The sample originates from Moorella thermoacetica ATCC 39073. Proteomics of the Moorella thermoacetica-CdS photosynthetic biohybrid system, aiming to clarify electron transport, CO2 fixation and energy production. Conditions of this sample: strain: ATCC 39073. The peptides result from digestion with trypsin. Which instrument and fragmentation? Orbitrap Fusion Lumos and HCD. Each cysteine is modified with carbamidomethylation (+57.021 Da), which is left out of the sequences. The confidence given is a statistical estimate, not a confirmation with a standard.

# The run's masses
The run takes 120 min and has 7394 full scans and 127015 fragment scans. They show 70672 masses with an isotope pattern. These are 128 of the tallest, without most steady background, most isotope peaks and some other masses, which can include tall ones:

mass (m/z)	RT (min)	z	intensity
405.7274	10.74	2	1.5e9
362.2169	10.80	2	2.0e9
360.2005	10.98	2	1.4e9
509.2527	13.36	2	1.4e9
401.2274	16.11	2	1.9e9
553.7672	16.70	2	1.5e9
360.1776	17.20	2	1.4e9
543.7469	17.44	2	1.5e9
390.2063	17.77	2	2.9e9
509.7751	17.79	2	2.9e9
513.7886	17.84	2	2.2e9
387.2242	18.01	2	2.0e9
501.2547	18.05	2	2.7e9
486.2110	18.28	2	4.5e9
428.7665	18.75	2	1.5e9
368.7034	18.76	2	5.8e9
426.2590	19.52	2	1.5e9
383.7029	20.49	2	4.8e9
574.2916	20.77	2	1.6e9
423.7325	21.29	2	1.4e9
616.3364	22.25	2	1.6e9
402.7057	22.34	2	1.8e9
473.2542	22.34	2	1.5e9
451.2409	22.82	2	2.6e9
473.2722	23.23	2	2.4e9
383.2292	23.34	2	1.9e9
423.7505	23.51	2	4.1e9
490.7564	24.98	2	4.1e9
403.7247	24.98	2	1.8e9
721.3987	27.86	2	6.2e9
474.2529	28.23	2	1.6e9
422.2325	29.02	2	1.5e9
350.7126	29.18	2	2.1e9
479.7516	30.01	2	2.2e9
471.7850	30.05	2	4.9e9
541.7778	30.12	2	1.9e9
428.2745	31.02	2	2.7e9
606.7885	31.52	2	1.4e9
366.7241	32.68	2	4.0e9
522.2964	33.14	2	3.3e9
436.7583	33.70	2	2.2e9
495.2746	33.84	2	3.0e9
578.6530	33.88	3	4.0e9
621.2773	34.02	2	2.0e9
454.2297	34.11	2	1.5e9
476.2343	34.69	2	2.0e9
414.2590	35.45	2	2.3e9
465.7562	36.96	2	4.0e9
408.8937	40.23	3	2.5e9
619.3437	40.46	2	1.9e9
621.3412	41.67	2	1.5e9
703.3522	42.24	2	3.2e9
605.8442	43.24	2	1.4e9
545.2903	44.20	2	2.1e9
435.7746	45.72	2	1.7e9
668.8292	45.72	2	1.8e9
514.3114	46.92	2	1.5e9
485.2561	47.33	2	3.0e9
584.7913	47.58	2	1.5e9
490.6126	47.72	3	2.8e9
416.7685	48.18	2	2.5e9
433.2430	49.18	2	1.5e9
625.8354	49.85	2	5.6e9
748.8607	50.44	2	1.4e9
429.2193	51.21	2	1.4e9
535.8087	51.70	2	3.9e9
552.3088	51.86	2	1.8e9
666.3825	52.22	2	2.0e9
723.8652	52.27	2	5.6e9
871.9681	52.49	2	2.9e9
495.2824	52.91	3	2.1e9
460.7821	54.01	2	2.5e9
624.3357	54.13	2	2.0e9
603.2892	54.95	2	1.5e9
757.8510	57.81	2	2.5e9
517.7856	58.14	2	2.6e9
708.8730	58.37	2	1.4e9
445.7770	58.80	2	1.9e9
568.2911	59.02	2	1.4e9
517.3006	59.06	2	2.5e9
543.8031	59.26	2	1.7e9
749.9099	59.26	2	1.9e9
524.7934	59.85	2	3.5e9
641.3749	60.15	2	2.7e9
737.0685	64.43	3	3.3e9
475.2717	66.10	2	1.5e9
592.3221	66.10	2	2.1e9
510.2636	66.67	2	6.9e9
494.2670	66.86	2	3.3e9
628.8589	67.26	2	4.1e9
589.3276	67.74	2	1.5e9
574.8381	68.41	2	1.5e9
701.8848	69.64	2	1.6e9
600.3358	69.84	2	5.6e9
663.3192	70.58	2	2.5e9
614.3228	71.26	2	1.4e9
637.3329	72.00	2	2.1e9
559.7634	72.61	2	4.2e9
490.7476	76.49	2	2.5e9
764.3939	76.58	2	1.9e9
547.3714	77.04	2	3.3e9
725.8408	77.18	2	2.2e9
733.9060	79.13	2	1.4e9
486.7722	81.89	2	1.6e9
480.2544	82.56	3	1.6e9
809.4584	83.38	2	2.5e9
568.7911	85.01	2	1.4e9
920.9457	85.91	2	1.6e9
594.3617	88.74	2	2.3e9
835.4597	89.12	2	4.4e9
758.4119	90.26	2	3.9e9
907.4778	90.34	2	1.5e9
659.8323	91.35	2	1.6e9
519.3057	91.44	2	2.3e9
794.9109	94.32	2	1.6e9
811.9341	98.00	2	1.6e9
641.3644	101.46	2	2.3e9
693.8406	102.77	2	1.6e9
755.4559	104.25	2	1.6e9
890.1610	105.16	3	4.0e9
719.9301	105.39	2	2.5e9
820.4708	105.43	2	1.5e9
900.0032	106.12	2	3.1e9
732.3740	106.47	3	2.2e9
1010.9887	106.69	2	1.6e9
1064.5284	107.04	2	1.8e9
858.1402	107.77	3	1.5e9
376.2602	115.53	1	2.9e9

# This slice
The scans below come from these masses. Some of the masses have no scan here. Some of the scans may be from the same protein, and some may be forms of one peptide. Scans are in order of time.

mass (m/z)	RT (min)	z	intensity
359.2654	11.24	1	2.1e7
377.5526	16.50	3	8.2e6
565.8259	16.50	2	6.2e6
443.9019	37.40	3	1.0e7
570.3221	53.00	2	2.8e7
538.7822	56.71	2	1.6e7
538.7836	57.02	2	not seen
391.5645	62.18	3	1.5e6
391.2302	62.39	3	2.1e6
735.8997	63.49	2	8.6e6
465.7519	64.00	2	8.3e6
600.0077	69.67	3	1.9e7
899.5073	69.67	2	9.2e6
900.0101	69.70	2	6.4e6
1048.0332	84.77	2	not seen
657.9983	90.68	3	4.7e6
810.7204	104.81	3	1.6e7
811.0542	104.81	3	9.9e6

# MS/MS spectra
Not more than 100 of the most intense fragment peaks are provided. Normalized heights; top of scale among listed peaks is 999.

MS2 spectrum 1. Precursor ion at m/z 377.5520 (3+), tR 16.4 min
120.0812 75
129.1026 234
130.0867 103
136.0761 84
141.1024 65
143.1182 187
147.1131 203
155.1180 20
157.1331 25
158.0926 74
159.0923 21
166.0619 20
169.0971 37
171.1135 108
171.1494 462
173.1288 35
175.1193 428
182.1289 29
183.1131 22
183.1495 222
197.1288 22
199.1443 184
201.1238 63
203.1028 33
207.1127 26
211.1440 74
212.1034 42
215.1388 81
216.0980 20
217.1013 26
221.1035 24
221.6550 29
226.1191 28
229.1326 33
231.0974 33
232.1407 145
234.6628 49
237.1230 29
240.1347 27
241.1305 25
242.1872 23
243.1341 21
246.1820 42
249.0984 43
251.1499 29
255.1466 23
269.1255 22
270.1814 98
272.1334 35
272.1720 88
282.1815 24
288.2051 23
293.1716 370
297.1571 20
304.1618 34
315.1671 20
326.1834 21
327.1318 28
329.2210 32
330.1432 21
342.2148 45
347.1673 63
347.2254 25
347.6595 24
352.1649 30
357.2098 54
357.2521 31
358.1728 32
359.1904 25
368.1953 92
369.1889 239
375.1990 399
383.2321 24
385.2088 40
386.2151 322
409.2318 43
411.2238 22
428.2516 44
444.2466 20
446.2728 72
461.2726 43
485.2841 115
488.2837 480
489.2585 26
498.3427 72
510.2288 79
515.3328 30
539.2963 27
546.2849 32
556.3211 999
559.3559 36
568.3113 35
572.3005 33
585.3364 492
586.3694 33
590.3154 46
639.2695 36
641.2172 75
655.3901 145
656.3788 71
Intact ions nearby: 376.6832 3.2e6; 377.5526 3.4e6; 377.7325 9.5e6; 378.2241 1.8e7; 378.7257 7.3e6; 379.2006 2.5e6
Call: LKDIAENTVK (very likely)
Source protein: Acriflavin resistance protein (Moth_2369, Q2RFY8)
Explained peaks: [(147.1131, "y1"), (246.1820, "y2"), (347.2254, "y3"), (461.2726, "y4"), (590.3154, "y5"), (297.1571, "y8+++"), (242.1872, "b2"), (357.2098, "b3"), (129.1026, "y1-H2O"), (130.0867, "y1-NH3"), (444.2466, "y4-NH3"), (572.3005, "y5-H2O"), (329.2210, "a3")]
Likely also present: VVAVPNR (2+), giving y1 175.1193, b2 199.1443, b3 270.1814, y3 386.2151, y4 485.2841, y5 556.3211, y6 655.3901

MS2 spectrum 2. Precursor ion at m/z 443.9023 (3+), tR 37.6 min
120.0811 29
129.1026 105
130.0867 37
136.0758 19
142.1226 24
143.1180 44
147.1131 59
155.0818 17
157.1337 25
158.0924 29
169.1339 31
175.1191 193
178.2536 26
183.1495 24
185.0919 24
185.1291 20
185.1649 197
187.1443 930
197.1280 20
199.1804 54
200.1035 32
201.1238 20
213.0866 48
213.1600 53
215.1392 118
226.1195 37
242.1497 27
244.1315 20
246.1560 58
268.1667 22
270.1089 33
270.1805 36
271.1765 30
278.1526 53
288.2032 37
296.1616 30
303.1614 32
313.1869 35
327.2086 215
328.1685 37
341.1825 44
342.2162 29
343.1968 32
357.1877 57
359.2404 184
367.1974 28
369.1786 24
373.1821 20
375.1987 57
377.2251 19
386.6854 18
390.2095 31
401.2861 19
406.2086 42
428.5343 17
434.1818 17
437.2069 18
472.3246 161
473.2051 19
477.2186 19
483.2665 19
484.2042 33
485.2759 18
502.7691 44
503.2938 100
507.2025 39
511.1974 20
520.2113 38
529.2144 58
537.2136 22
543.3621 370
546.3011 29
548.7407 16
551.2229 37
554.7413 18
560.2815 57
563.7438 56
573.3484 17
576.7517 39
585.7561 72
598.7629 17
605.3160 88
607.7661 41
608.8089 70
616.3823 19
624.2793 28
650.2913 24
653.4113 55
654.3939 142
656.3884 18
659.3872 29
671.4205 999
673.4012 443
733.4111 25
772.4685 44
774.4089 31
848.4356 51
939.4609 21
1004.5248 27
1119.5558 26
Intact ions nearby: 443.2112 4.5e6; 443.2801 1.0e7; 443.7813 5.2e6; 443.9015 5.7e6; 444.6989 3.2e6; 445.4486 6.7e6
Call: LPDGVDKPMVMK (very likely)
Source protein: Acriflavin resistance protein (Moth_2369, Q2RFY8)
Explained peaks: [(147.1131, "y1"), (278.1526, "y2"), (377.2251, "y3"), (605.3160, "y5"), (303.1614, "y5++"), (733.4111, "y6"), (848.4356, "y7"), (1004.5248, "y9"), (502.7691, "y9++"), (1119.5558, "y10"), (560.2815, "y10++"), (608.8089, "y11++"), (406.2086, "y11+++"), (129.1026, "y1-H2O"), (130.0867, "y1-NH3"), (183.1495, "a2")]
Likely also present: LVGIITNR (2+), giving y1 175.1191, b2 213.1600, b3 270.1805, y3 390.2095, y4 503.2938, y5 616.3823, y6 673.4012, y7 772.4685

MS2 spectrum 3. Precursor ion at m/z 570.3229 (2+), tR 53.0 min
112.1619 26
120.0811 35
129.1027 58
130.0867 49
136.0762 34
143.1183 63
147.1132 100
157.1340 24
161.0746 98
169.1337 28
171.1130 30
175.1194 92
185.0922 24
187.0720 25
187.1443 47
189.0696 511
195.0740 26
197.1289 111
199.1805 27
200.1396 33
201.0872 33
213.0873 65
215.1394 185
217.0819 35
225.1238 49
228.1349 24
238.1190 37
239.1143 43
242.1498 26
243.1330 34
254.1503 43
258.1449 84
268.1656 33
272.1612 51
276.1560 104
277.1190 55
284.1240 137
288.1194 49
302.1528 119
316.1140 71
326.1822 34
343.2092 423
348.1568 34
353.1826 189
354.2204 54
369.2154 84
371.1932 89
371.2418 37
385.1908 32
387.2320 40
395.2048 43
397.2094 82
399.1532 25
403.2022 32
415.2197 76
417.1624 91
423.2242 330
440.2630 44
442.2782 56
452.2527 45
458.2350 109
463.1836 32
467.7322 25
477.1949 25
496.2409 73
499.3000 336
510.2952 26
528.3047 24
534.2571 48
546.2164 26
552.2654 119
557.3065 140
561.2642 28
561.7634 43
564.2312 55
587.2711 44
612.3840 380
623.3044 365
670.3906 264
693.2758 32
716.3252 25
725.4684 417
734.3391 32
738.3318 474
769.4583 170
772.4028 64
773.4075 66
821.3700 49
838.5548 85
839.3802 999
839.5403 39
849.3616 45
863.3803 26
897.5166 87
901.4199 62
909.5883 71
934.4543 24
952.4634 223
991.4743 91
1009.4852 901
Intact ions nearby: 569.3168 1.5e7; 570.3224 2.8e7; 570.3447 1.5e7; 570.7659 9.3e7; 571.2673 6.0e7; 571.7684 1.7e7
Call: EIQVLVDPAR (near certain)
Source protein: Acriflavin resistance protein (Moth_2369, Q2RFY8)
Explained peaks: [(175.1194, "y1"), (343.2092, "y3"), (458.2350, "y4"), (557.3065, "y5"), (670.3906, "y6"), (769.4583, "y7"), (897.5166, "y8"), (243.1330, "b2"), (371.1932, "b3"), (326.1822, "y3-NH3"), (225.1238, "b2-H2O"), (353.1826, "b3-H2O"), (452.2527, "b4-H2O"), (215.1394, "a2")]
Likely also present: MGLTDAEFEK (2+), giving y1 147.1132, b2 189.0696, y2 276.1560, b3 302.1528, b4 403.2022, y3 423.2242, y4 552.2654, y5 623.3044, y6 738.3318, y7 839.3802, y8 952.4634, y9 1009.4852

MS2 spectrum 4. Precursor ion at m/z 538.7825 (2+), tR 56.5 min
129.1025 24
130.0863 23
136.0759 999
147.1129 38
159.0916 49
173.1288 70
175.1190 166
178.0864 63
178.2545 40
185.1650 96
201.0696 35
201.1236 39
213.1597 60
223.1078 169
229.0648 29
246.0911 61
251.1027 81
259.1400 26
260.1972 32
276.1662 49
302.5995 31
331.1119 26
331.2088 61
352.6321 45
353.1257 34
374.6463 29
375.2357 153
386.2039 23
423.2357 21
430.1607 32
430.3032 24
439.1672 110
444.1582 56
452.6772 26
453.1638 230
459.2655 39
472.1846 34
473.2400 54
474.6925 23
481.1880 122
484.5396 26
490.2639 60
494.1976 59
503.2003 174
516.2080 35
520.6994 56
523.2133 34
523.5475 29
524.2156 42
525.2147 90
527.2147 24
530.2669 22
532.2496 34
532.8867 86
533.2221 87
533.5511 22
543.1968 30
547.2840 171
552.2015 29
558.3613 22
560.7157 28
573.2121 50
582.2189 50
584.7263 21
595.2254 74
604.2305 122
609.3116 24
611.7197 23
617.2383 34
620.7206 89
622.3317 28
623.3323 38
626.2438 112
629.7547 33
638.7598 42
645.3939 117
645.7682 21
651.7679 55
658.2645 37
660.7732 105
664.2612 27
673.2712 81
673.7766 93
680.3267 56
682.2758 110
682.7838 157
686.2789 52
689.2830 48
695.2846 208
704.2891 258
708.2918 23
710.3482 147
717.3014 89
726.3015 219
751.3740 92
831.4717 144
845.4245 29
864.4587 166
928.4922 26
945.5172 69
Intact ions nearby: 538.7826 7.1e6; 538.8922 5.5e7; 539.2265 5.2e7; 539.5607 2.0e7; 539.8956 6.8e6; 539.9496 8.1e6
Call: MNWSQAVIK (very likely)
Source protein: Acriflavin resistance protein (Moth_2369, Q2RFY8)
Explained peaks: [(147.1129, "y1"), (260.1972, "y2"), (430.3032, "y4"), (558.3613, "y5"), (645.3939, "y6"), (831.4717, "y7"), (945.5172, "y8"), (246.0911, "b2"), (129.1025, "y1-H2O"), (130.0863, "y1-NH3"), (928.4922, "y8-NH3"), (229.0648, "b2-NH3"), (530.2669, "prec-NH3++"), (159.0916, "imm W")]

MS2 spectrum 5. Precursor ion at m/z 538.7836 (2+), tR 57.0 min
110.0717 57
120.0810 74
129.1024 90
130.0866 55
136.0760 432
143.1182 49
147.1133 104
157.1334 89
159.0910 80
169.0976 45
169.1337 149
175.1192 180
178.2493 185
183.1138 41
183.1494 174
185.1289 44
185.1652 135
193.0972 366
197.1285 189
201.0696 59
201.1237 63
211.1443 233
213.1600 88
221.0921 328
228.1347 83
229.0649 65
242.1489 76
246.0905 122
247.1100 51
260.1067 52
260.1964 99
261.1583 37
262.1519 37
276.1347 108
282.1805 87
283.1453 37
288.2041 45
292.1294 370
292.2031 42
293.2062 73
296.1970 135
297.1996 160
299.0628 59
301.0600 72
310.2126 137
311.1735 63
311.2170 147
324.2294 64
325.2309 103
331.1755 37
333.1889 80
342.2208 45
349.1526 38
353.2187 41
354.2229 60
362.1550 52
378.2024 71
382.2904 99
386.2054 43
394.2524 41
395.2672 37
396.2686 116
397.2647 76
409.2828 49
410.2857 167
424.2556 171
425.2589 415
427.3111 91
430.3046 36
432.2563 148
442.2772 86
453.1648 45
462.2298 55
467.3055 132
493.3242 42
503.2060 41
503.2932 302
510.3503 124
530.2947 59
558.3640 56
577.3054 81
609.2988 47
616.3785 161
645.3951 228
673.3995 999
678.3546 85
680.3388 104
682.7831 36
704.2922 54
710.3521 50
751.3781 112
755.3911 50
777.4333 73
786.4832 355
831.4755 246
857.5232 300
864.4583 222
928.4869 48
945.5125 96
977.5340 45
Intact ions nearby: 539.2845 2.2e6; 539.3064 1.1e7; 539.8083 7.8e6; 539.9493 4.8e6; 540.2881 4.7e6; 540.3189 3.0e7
The same precursor as scan 4. The peaks in common include scan 4's b2, y1, y2, y4, y5, y6, y7 and y8.
Call: MNWSQAVIK (very likely)
Source protein: Acriflavin resistance protein (Moth_2369, Q2RFY8)
Explained peaks: [(147.1133, "y1"), (260.1964, "y2"), (430.3046, "y4"), (558.3640, "y5"), (645.3951, "y6"), (831.4755, "y7"), (945.5125, "y8"), (246.0905, "b2"), (129.1024, "y1-H2O"), (130.0866, "y1-NH3"), (928.4869, "y8-NH3"), (229.0649, "b2-NH3"), (159.0910, "imm W")]
Likely also present: GYALGLAVASR (2+), giving y1 175.1192, b2 221.0921, y2 262.1519, b3 292.1294, y3 333.1889, y4 432.2563, y5 503.2932, y6 616.3785, y7 673.3995, y8 786.4832, y9 857.5232

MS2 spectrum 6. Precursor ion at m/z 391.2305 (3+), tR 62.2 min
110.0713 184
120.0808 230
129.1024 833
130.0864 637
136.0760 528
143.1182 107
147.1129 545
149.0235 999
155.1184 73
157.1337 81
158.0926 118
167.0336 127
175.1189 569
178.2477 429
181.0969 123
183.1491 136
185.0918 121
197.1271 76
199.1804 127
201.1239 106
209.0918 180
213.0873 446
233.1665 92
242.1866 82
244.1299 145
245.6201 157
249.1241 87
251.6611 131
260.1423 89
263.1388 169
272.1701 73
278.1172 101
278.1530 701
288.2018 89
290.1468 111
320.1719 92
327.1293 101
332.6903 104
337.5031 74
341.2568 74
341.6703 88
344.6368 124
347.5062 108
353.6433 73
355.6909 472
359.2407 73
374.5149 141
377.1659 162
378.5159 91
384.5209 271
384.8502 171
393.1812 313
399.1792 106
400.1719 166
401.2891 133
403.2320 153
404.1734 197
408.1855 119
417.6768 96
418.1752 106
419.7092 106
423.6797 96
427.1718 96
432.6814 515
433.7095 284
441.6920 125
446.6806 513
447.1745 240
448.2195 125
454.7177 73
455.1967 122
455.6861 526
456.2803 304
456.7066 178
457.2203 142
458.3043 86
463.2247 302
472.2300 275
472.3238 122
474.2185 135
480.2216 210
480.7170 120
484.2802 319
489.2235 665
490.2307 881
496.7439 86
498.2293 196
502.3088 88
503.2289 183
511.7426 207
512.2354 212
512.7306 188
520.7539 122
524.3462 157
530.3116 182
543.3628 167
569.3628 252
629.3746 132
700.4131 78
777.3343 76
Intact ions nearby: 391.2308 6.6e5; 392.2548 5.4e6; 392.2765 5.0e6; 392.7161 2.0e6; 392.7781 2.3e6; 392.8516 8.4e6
Call: LKVDLLPDMK (near certain)
Source protein: Acriflavin resistance protein (Moth_2369, Q2RFY8)
Explained peaks: [(147.1129, "y1"), (278.1530, "y2"), (393.1812, "y3"), (490.2307, "y4"), (245.6201, "y4++"), (242.1866, "b2"), (341.2568, "b3"), (456.2803, "b4"), (569.3628, "b5"), (129.1024, "y1-H2O"), (130.0864, "y1-NH3"), (260.1423, "y2-H2O"), (472.2300, "y4-H2O")]

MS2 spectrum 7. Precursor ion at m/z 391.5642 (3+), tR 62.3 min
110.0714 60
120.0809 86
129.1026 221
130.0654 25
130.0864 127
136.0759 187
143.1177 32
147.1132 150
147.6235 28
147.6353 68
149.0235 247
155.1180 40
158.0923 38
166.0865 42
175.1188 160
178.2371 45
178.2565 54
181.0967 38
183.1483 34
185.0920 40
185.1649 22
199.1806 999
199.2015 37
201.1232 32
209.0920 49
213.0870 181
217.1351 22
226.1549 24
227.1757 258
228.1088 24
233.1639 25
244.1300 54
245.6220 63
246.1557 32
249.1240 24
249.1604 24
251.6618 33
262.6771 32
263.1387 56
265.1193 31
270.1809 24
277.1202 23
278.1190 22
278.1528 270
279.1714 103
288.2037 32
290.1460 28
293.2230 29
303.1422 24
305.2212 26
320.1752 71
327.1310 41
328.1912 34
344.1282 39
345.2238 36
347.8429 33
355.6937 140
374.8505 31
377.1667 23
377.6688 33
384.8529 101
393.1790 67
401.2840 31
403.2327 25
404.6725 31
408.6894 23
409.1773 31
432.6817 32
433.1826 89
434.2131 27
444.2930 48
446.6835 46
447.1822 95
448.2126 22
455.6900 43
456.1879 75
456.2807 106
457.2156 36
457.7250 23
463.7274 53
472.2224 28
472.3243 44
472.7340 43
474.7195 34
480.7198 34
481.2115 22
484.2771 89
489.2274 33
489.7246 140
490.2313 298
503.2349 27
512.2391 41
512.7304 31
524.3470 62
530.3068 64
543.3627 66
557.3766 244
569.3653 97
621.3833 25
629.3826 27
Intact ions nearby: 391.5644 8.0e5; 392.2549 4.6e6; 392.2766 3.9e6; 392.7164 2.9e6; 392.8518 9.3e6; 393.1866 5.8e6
Call: LKVDLLPDMK via the M+1 peak (near certain)
Source protein: Acriflavin resistance protein (Moth_2369, Q2RFY8)
Explained peaks: [(147.1132, "y1"), (278.1528, "y2"), (393.1790, "y3"), (490.2313, "y4"), (245.6220, "y4++"), (456.2807, "b4"), (569.3653, "b5"), (129.1026, "y1-H2O"), (130.0864, "y1-NH3"), (472.2224, "y4-H2O")]

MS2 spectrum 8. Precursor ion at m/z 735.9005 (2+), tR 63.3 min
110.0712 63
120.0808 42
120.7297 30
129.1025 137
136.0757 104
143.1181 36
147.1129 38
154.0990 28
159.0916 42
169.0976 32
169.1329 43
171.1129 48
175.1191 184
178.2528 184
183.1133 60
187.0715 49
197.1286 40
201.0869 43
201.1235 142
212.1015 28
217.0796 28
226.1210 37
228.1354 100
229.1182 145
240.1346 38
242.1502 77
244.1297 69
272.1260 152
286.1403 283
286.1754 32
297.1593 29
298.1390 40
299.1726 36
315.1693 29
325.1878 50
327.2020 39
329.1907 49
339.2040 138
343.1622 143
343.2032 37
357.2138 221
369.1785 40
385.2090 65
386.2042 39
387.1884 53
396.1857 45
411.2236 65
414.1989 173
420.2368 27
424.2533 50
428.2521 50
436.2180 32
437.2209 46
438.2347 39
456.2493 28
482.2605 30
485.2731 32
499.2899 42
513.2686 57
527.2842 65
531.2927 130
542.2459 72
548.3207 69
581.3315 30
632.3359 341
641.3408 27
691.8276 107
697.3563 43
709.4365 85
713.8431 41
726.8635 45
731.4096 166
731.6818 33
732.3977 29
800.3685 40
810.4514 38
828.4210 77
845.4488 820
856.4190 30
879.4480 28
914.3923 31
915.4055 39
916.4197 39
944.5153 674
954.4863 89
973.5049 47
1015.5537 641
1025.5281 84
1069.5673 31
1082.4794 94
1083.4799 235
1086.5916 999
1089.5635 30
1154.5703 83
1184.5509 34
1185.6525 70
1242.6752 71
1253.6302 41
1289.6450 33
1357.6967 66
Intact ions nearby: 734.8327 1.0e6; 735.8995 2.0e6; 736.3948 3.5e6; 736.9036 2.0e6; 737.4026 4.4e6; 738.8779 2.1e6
Call: LDGVAAVNVTGGLER (near certain)
Source protein: Acriflavin resistance protein (Moth_2369, Q2RFY8)
Explained peaks: [(175.1191, "y1"), (531.2927, "y5"), (632.3359, "y6"), (731.4096, "y7"), (845.4488, "y8"), (944.5153, "y9"), (1015.5537, "y10"), (1086.5916, "y11"), (1185.6525, "y12"), (1242.6752, "y13"), (1357.6967, "y14"), (229.1182, "b2"), (286.1403, "b3"), (385.2090, "b4"), (456.2493, "b5"), (527.2842, "b6"), (828.4210, "y8-NH3"), (1069.5673, "y11-NH3"), (438.2347, "b5-H2O"), (201.1235, "a2"), (357.2138, "a4"), (428.2521, "a5"), (499.2899, "a6"), (143.1181, "int VA-CO"), (171.1129, "int VA"), (228.1354, "int GVA"), (242.1502, "int VAA"), (272.1260, "int DGV"), (299.1726, "int GVAA"), (315.1693, "int NVT"), (343.1622, "int DGVA")]

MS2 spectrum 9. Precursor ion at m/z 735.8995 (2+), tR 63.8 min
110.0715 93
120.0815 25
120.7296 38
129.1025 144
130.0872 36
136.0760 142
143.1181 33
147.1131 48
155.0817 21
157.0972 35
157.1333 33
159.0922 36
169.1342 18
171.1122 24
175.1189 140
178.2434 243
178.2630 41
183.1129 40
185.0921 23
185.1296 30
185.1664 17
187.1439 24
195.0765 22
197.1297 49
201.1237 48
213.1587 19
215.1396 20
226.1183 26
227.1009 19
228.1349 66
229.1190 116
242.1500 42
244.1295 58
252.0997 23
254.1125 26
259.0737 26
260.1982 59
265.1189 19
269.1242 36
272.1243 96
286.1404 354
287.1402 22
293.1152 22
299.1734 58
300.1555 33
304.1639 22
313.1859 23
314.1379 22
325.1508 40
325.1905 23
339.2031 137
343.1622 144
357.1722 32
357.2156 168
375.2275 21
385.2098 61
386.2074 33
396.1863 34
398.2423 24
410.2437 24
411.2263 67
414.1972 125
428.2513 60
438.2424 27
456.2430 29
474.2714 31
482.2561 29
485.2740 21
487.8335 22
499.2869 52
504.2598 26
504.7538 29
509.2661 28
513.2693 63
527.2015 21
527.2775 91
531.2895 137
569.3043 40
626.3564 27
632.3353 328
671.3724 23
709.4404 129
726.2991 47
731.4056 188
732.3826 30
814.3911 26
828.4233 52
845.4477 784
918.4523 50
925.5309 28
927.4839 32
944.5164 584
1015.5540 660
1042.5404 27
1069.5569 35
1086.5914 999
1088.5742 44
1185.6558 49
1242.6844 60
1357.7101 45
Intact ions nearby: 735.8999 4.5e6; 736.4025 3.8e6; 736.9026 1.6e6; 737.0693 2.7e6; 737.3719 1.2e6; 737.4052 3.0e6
Same precursor as scan 8. The peaks in common include that scan's y7, y8, y9, y10, y11, y12, y13 and y14.
Call: LDGVAAVNVTGGLER (near certain)
Source protein: Acriflavin resistance protein (Moth_2369, Q2RFY8)
Explained peaks: [(175.1189, "y1"), (304.1639, "y2"), (474.2714, "y4"), (531.2895, "y5"), (632.3353, "y6"), (731.4056, "y7"), (845.4477, "y8"), (944.5164, "y9"), (1015.5540, "y10"), (1086.5914, "y11"), (1185.6558, "y12"), (1242.6844, "y13"), (1357.7101, "y14"), (229.1190, "b2"), (286.1404, "b3"), (385.2098, "b4"), (456.2430, "b5"), (527.2775, "b6"), (626.3564, "b7"), (828.4233, "y8-NH3"), (927.4839, "y9-NH3"), (1069.5569, "y11-NH3"), (509.2661, "b6-H2O"), (201.1237, "a2"), (357.2156, "a4"), (428.2513, "a5"), (499.2869, "a6"), (129.1025, "int GV-CO"), (143.1181, "int VA-CO"), (157.0972, "int GV"), (171.1122, "int VA"), (228.1349, "int GVA"), (242.1500, "int VAA"), (272.1243, "int DGV"), (299.1734, "int GVAA"), (300.1555, "int GLE"), (313.1859, "int VNV"), (343.1622, "int DGVA")]

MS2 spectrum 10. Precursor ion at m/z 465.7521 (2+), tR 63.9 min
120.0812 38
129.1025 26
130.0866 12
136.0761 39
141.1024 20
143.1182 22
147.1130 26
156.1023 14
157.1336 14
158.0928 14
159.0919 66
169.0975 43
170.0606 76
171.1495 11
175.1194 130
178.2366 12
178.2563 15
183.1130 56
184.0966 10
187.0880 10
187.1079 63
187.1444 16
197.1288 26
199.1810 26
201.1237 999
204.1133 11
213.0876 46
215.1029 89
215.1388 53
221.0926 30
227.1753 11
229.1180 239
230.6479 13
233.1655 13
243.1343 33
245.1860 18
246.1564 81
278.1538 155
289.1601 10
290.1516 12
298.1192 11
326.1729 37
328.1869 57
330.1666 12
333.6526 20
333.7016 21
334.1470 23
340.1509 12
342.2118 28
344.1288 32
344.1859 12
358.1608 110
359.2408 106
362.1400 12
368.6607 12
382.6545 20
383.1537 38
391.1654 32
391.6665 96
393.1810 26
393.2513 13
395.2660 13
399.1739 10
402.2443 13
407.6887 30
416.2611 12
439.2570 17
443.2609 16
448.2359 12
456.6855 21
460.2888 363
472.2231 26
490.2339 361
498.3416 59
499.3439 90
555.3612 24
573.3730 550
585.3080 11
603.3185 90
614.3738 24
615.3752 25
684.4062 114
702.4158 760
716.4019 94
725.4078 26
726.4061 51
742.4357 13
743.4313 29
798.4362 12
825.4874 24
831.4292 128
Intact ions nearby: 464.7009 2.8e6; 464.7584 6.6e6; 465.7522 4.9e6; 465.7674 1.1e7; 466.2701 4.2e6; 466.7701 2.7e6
Compared with scan 6, the neutral mass is about 241.18 Da lighter. Shared peaks include scan 6's y1, y2, y3 and y4. Moved by the same mass: that scan's b4 to 215.1029 (b2 here), b5 to 328.1869 (b3 here).
Call: VDLLPDMK (near certain)
Source protein: Acriflavin resistance protein (Moth_2369, Q2RFY8)
Explained peaks: [(147.1130, "y1"), (278.1538, "y2"), (393.1810, "y3"), (490.2339, "y4"), (603.3185, "y5"), (716.4019, "y6"), (831.4292, "y7"), (215.1029, "b2"), (328.1869, "b3"), (129.1025, "y1-H2O"), (130.0866, "y1-NH3"), (472.2231, "y4-H2O"), (585.3080, "y5-H2O"), (187.1079, "a2")]
Likely also present: DLELTLAR (2+), giving y1 175.1194, b2 229.1180, y2 246.1564, b3 358.1608, y3 359.2408, y4 460.2888, y5 573.3730, y6 702.4158

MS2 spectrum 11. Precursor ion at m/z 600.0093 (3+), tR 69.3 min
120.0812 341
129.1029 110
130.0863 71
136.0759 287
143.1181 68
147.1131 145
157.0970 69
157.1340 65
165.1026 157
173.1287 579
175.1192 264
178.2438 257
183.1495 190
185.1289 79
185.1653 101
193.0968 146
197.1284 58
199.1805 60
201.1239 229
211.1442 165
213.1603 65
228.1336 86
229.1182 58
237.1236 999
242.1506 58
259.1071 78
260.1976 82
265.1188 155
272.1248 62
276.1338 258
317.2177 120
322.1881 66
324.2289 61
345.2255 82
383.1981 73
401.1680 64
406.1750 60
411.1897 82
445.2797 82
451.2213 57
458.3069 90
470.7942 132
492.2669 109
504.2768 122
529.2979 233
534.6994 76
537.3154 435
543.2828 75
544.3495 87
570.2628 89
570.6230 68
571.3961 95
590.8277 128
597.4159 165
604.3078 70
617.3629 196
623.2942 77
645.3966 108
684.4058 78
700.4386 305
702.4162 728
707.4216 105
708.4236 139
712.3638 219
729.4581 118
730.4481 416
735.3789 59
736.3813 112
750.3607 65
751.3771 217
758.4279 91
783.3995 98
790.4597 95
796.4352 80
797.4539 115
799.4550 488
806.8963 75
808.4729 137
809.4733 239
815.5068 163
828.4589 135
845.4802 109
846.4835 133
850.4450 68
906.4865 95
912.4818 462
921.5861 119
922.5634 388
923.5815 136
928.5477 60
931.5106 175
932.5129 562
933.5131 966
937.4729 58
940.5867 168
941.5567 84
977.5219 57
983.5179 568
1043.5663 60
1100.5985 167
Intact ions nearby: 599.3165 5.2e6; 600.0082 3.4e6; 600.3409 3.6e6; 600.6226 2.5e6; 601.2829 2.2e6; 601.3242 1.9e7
Call: TVTRPLEDALGTVQGIK (near certain)
Source protein: Acriflavin resistance protein (Moth_2369, Q2RFY8)
Explained peaks: [(147.1131, "y1"), (260.1976, "y2"), (317.2177, "y3"), (445.2797, "y4"), (544.3495, "y5"), (645.3966, "y6"), (702.4162, "y7"), (815.5068, "y8"), (799.4550, "y15++"), (201.1239, "b2"), (797.4539, "b7"), (912.4818, "b8"), (983.5179, "b9"), (492.2669, "b9++"), (129.1029, "y1-H2O"), (130.0863, "y1-NH3"), (684.4058, "y7-H2O"), (537.3154, "b5-H2O"), (173.1287, "a2"), (242.1506, "int ALG")]
Likely also present: VGDEVEIIGLR (2+), giving b2 157.0970, y1 175.1192, b3 272.1248, y3 345.2255, b4 401.1680, y4 458.3069, y5 571.3961, y6 700.4386, y8 928.5477, y10 1100.5985

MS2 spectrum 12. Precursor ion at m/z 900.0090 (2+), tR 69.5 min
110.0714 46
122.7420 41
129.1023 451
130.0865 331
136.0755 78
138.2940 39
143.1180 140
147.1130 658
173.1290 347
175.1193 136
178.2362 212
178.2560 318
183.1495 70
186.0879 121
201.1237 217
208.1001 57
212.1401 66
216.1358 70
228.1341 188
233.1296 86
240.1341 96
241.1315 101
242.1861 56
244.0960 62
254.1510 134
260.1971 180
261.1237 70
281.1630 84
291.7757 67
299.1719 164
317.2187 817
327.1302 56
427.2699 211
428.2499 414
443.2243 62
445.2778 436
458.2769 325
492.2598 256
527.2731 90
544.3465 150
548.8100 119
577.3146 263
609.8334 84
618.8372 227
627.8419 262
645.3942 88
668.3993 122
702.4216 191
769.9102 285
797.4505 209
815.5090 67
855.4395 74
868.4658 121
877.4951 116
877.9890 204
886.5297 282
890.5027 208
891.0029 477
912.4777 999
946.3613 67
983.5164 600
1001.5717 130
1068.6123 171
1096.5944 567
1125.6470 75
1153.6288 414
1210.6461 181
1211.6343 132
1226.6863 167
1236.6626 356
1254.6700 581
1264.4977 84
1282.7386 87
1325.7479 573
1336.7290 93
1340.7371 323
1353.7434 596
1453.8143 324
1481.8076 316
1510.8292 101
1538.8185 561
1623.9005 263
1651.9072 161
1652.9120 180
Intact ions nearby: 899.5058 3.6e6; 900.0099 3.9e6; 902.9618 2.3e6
Call: TVTRPLEDALGTVQGIK via the M+1 peak (near certain)
Source protein: Acriflavin resistance protein (Moth_2369, Q2RFY8)
Explained peaks: [(147.1130, "y1"), (260.1971, "y2"), (317.2187, "y3"), (445.2778, "y4"), (544.3465, "y5"), (645.3942, "y6"), (702.4216, "y7"), (815.5090, "y8"), (886.5297, "y9"), (1001.5717, "y10"), (1340.7371, "y13"), (201.1237, "b2"), (458.2769, "b4"), (668.3993, "b6"), (797.4505, "b7"), (912.4777, "b8"), (983.5164, "b9"), (492.2598, "b9++"), (1096.5944, "b10"), (548.8100, "b10++"), (1153.6288, "b11"), (577.3146, "b11++"), (1254.6700, "b12"), (627.8419, "b12++"), (1353.7434, "b13"), (1481.8076, "b14"), (1538.8185, "b15"), (769.9102, "b15++"), (1651.9072, "b16"), (129.1023, "y1-H2O"), (130.0865, "y1-NH3"), (242.1861, "y2-H2O"), (427.2699, "y4-H2O"), (428.2499, "y4-NH3"), (1226.6863, "y12-NH3"), (1236.6626, "b12-H2O"), (618.8372, "b12-H2O++"), (1336.7290, "b13-NH3"), (173.1290, "a2"), (1068.6123, "a10"), (1325.7479, "a13"), (1510.8292, "a15"), (1623.9005, "a16"), (890.5027, "prec-H2O++"), (891.0029, "prec-NH3++"), (186.0879, "int QG"), (228.1341, "int VQ"), (299.1719, "int QGI"), (1652.9120, "b16 isotope")]

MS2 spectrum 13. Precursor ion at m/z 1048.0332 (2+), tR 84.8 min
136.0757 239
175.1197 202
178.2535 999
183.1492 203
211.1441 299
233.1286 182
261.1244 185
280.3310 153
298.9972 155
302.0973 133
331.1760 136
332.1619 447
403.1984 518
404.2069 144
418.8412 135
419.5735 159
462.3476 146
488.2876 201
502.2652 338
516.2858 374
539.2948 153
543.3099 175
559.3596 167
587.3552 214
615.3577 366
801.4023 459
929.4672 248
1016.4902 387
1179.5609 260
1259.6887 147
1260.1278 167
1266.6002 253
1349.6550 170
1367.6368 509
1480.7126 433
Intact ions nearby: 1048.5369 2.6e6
Call: LPYAAVITSYSGAGPEEIEK (very likely)
Source protein: Acriflavin resistance protein (Moth_2369, Q2RFY8)
Explained peaks: [(801.4023, "y7"), (929.4672, "y9"), (1016.4902, "y10"), (1179.5609, "y11"), (1266.6002, "y12"), (1367.6368, "y13"), (1480.7126, "y14"), (211.1441, "b2"), (516.2858, "b5"), (615.3577, "b6"), (1349.6550, "y13-H2O"), (183.1492, "a2"), (488.2876, "a5"), (587.3552, "a6"), (233.1286, "int PY-CO"), (261.1244, "int PY"), (332.1619, "int PYA"), (403.1984, "int PYAA"), (502.2652, "int PYAAV"), (136.0757, "imm Y")]

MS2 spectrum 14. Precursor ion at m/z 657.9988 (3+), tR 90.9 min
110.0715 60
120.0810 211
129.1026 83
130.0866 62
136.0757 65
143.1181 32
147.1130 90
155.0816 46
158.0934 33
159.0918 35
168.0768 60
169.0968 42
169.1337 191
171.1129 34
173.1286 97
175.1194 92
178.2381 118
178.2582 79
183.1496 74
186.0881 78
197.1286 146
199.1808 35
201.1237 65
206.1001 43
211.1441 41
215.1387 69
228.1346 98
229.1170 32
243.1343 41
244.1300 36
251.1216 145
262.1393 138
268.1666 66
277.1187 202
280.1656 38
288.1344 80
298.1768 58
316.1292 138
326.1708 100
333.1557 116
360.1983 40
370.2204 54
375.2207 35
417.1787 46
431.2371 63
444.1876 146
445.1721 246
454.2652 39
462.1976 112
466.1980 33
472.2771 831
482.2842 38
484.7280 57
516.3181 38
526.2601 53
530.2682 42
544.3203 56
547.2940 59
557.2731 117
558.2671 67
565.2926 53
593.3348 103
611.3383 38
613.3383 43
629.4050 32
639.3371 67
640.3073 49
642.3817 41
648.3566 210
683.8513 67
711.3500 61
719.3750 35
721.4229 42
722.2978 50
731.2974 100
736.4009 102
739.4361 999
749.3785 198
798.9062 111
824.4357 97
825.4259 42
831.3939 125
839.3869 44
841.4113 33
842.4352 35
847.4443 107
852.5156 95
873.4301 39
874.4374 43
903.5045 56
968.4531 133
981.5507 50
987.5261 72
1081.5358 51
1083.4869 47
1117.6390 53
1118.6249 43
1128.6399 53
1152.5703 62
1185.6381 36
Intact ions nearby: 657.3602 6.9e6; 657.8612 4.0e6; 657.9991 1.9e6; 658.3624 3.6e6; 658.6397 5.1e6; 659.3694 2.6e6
Call: MFPVMTLALHGDLDQQR (near certain)
Source protein: Acriflavin resistance protein (Moth_2369, Q2RFY8)
Explained peaks: [(175.1194, "y1"), (431.2371, "y3"), (831.3939, "y7"), (968.4531, "y8"), (484.7280, "y8++"), (1081.5358, "y9"), (1152.5703, "y10"), (683.8513, "y12++"), (749.3785, "y13++"), (798.9062, "y14++"), (847.4443, "y15++"), (565.2926, "y15+++"), (158.0934, "y1-NH3"), (873.4301, "b8-H2O"), (251.1216, "a2"), (110.0715, "imm H"), (120.0810, "imm F"), (874.4374, "b8-H2O isotope")]

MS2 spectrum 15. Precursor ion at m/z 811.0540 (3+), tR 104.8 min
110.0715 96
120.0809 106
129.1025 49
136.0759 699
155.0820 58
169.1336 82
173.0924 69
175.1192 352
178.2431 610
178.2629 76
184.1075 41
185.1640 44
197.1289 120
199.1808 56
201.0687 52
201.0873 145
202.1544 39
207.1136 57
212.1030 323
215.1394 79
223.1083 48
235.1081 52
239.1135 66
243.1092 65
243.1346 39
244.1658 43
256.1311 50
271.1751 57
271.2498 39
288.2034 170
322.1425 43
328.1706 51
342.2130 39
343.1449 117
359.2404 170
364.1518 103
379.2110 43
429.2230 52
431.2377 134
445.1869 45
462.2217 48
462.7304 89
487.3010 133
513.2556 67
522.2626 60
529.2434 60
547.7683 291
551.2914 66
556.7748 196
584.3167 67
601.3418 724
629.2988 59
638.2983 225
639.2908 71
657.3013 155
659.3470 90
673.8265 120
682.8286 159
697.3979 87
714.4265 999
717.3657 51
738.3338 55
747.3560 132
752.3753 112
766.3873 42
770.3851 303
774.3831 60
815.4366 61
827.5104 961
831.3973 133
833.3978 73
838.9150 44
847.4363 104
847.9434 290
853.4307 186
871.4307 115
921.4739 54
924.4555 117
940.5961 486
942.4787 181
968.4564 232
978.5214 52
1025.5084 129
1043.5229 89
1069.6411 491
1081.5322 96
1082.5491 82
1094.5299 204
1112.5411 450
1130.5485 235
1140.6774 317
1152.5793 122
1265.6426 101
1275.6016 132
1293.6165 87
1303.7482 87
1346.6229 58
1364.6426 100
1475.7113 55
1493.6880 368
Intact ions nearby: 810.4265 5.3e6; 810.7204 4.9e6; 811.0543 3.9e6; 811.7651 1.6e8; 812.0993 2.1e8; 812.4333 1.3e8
Call: MDPNMFPVMTLALHGDLDQQR via the M+2 peak (very likely)
Source protein: Acriflavin resistance protein (Moth_2369, Q2RFY8)
Explained peaks: [(175.1192, "y1"), (431.2377, "y3"), (659.3470, "y5"), (774.3831, "y6"), (831.3973, "y7"), (968.4564, "y8"), (1081.5322, "y9"), (1152.5793, "y10"), (847.4363, "y15++"), (1043.5229, "y18++"), (529.2434, "y4-NH3"), (838.9150, "y15-NH3++"), (110.0715, "imm H"), (120.0809, "imm F"), (847.9434, "y15++ isotope")]

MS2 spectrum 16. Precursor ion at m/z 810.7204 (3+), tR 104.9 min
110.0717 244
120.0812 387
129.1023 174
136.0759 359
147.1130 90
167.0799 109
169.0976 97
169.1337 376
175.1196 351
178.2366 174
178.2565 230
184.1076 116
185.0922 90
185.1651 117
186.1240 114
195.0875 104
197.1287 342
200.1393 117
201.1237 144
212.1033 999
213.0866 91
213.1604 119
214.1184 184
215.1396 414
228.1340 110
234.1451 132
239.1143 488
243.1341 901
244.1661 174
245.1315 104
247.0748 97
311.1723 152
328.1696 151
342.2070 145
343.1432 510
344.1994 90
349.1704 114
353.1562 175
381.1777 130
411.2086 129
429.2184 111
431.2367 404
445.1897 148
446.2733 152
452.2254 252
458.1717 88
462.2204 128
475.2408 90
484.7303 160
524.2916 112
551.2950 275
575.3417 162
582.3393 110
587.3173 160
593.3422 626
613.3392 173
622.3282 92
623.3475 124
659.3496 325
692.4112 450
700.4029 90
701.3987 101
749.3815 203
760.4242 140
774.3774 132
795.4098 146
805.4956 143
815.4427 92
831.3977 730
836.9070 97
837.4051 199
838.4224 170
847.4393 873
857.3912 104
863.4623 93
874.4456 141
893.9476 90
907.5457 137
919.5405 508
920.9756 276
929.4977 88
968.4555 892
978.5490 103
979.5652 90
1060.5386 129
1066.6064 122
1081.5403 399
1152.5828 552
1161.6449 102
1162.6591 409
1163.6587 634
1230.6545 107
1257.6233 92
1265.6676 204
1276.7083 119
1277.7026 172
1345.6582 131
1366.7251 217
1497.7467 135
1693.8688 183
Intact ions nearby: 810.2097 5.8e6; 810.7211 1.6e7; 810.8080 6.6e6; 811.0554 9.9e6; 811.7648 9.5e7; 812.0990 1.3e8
Call: MDPNMFPVMTLALHGDLDQQR via the M+1 peak (near certain)
Source protein: Acriflavin resistance protein (Moth_2369, Q2RFY8)
Explained peaks: [(175.1196, "y1"), (431.2367, "y3"), (659.3496, "y5"), (774.3774, "y6"), (831.3977, "y7"), (968.4555, "y8"), (484.7303, "y8++"), (1081.5403, "y9"), (1152.5828, "y10"), (1265.6676, "y11"), (1366.7251, "y12"), (1497.7467, "y13"), (749.3815, "y13++"), (1693.8688, "y15"), (847.4393, "y15++"), (920.9756, "y16++"), (247.0748, "b2"), (458.1717, "b4"), (328.1696, "int PVM"), (343.1432, "int PNM"), (344.1994, "int FPV"), (429.2184, "int PVMT"), (475.2408, "int MFPV"), (613.3392, "int PVMTLA"), (110.0717, "imm H"), (120.0812, "imm F")]

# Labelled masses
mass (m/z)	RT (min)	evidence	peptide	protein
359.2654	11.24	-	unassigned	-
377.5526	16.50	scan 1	LKDIAENTVK	Acriflavin resistance protein (Q2RFY8)
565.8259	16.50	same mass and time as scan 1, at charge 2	LKDIAENTVK	Acriflavin resistance protein (Q2RFY8)
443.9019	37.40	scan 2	LPDGVDKPMVMK	Acriflavin resistance protein (Q2RFY8)
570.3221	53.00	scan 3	EIQVLVDPAR	Acriflavin resistance protein (Q2RFY8)
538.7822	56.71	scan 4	MNWSQAVIK	Acriflavin resistance protein (Q2RFY8)
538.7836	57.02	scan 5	MNWSQAVIK	Acriflavin resistance protein (Q2RFY8)
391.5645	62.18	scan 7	LKVDLLPDMK via the M+1 peak	Acriflavin resistance protein (Q2RFY8)
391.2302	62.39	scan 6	LKVDLLPDMK	Acriflavin resistance protein (Q2RFY8)
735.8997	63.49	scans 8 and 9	LDGVAAVNVTGGLER	Acriflavin resistance protein (Q2RFY8)
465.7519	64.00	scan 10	VDLLPDMK	Acriflavin resistance protein (Q2RFY8)
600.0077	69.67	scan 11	TVTRPLEDALGTVQGIK	Acriflavin resistance protein (Q2RFY8)
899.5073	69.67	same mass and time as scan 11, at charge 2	TVTRPLEDALGTVQGIK	Acriflavin resistance protein (Q2RFY8)
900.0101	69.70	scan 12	TVTRPLEDALGTVQGIK via the M+1 peak	Acriflavin resistance protein (Q2RFY8)
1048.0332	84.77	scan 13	LPYAAVITSYSGAGPEEIEK	Acriflavin resistance protein (Q2RFY8)
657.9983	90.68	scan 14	MFPVMTLALHGDLDQQR	Acriflavin resistance protein (Q2RFY8)
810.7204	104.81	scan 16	MDPNMFPVMTLALHGDLDQQR via the M+1 peak	Acriflavin resistance protein (Q2RFY8)
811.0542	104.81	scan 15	MDPNMFPVMTLALHGDLDQQR via the M+2 peak	Acriflavin resistance protein (Q2RFY8)

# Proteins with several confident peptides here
- Scans 1, 2, 3, 4, 5, 6, 7, 8, 9, 10, 11, 12, 13, 14, 15 and 16: 11 peptides of Acriflavin resistance protein (Moth_2369, Q2RFY8). These scans cover residues 1-9, 32-78, 119-161 and 167-191 of its 1050 residues.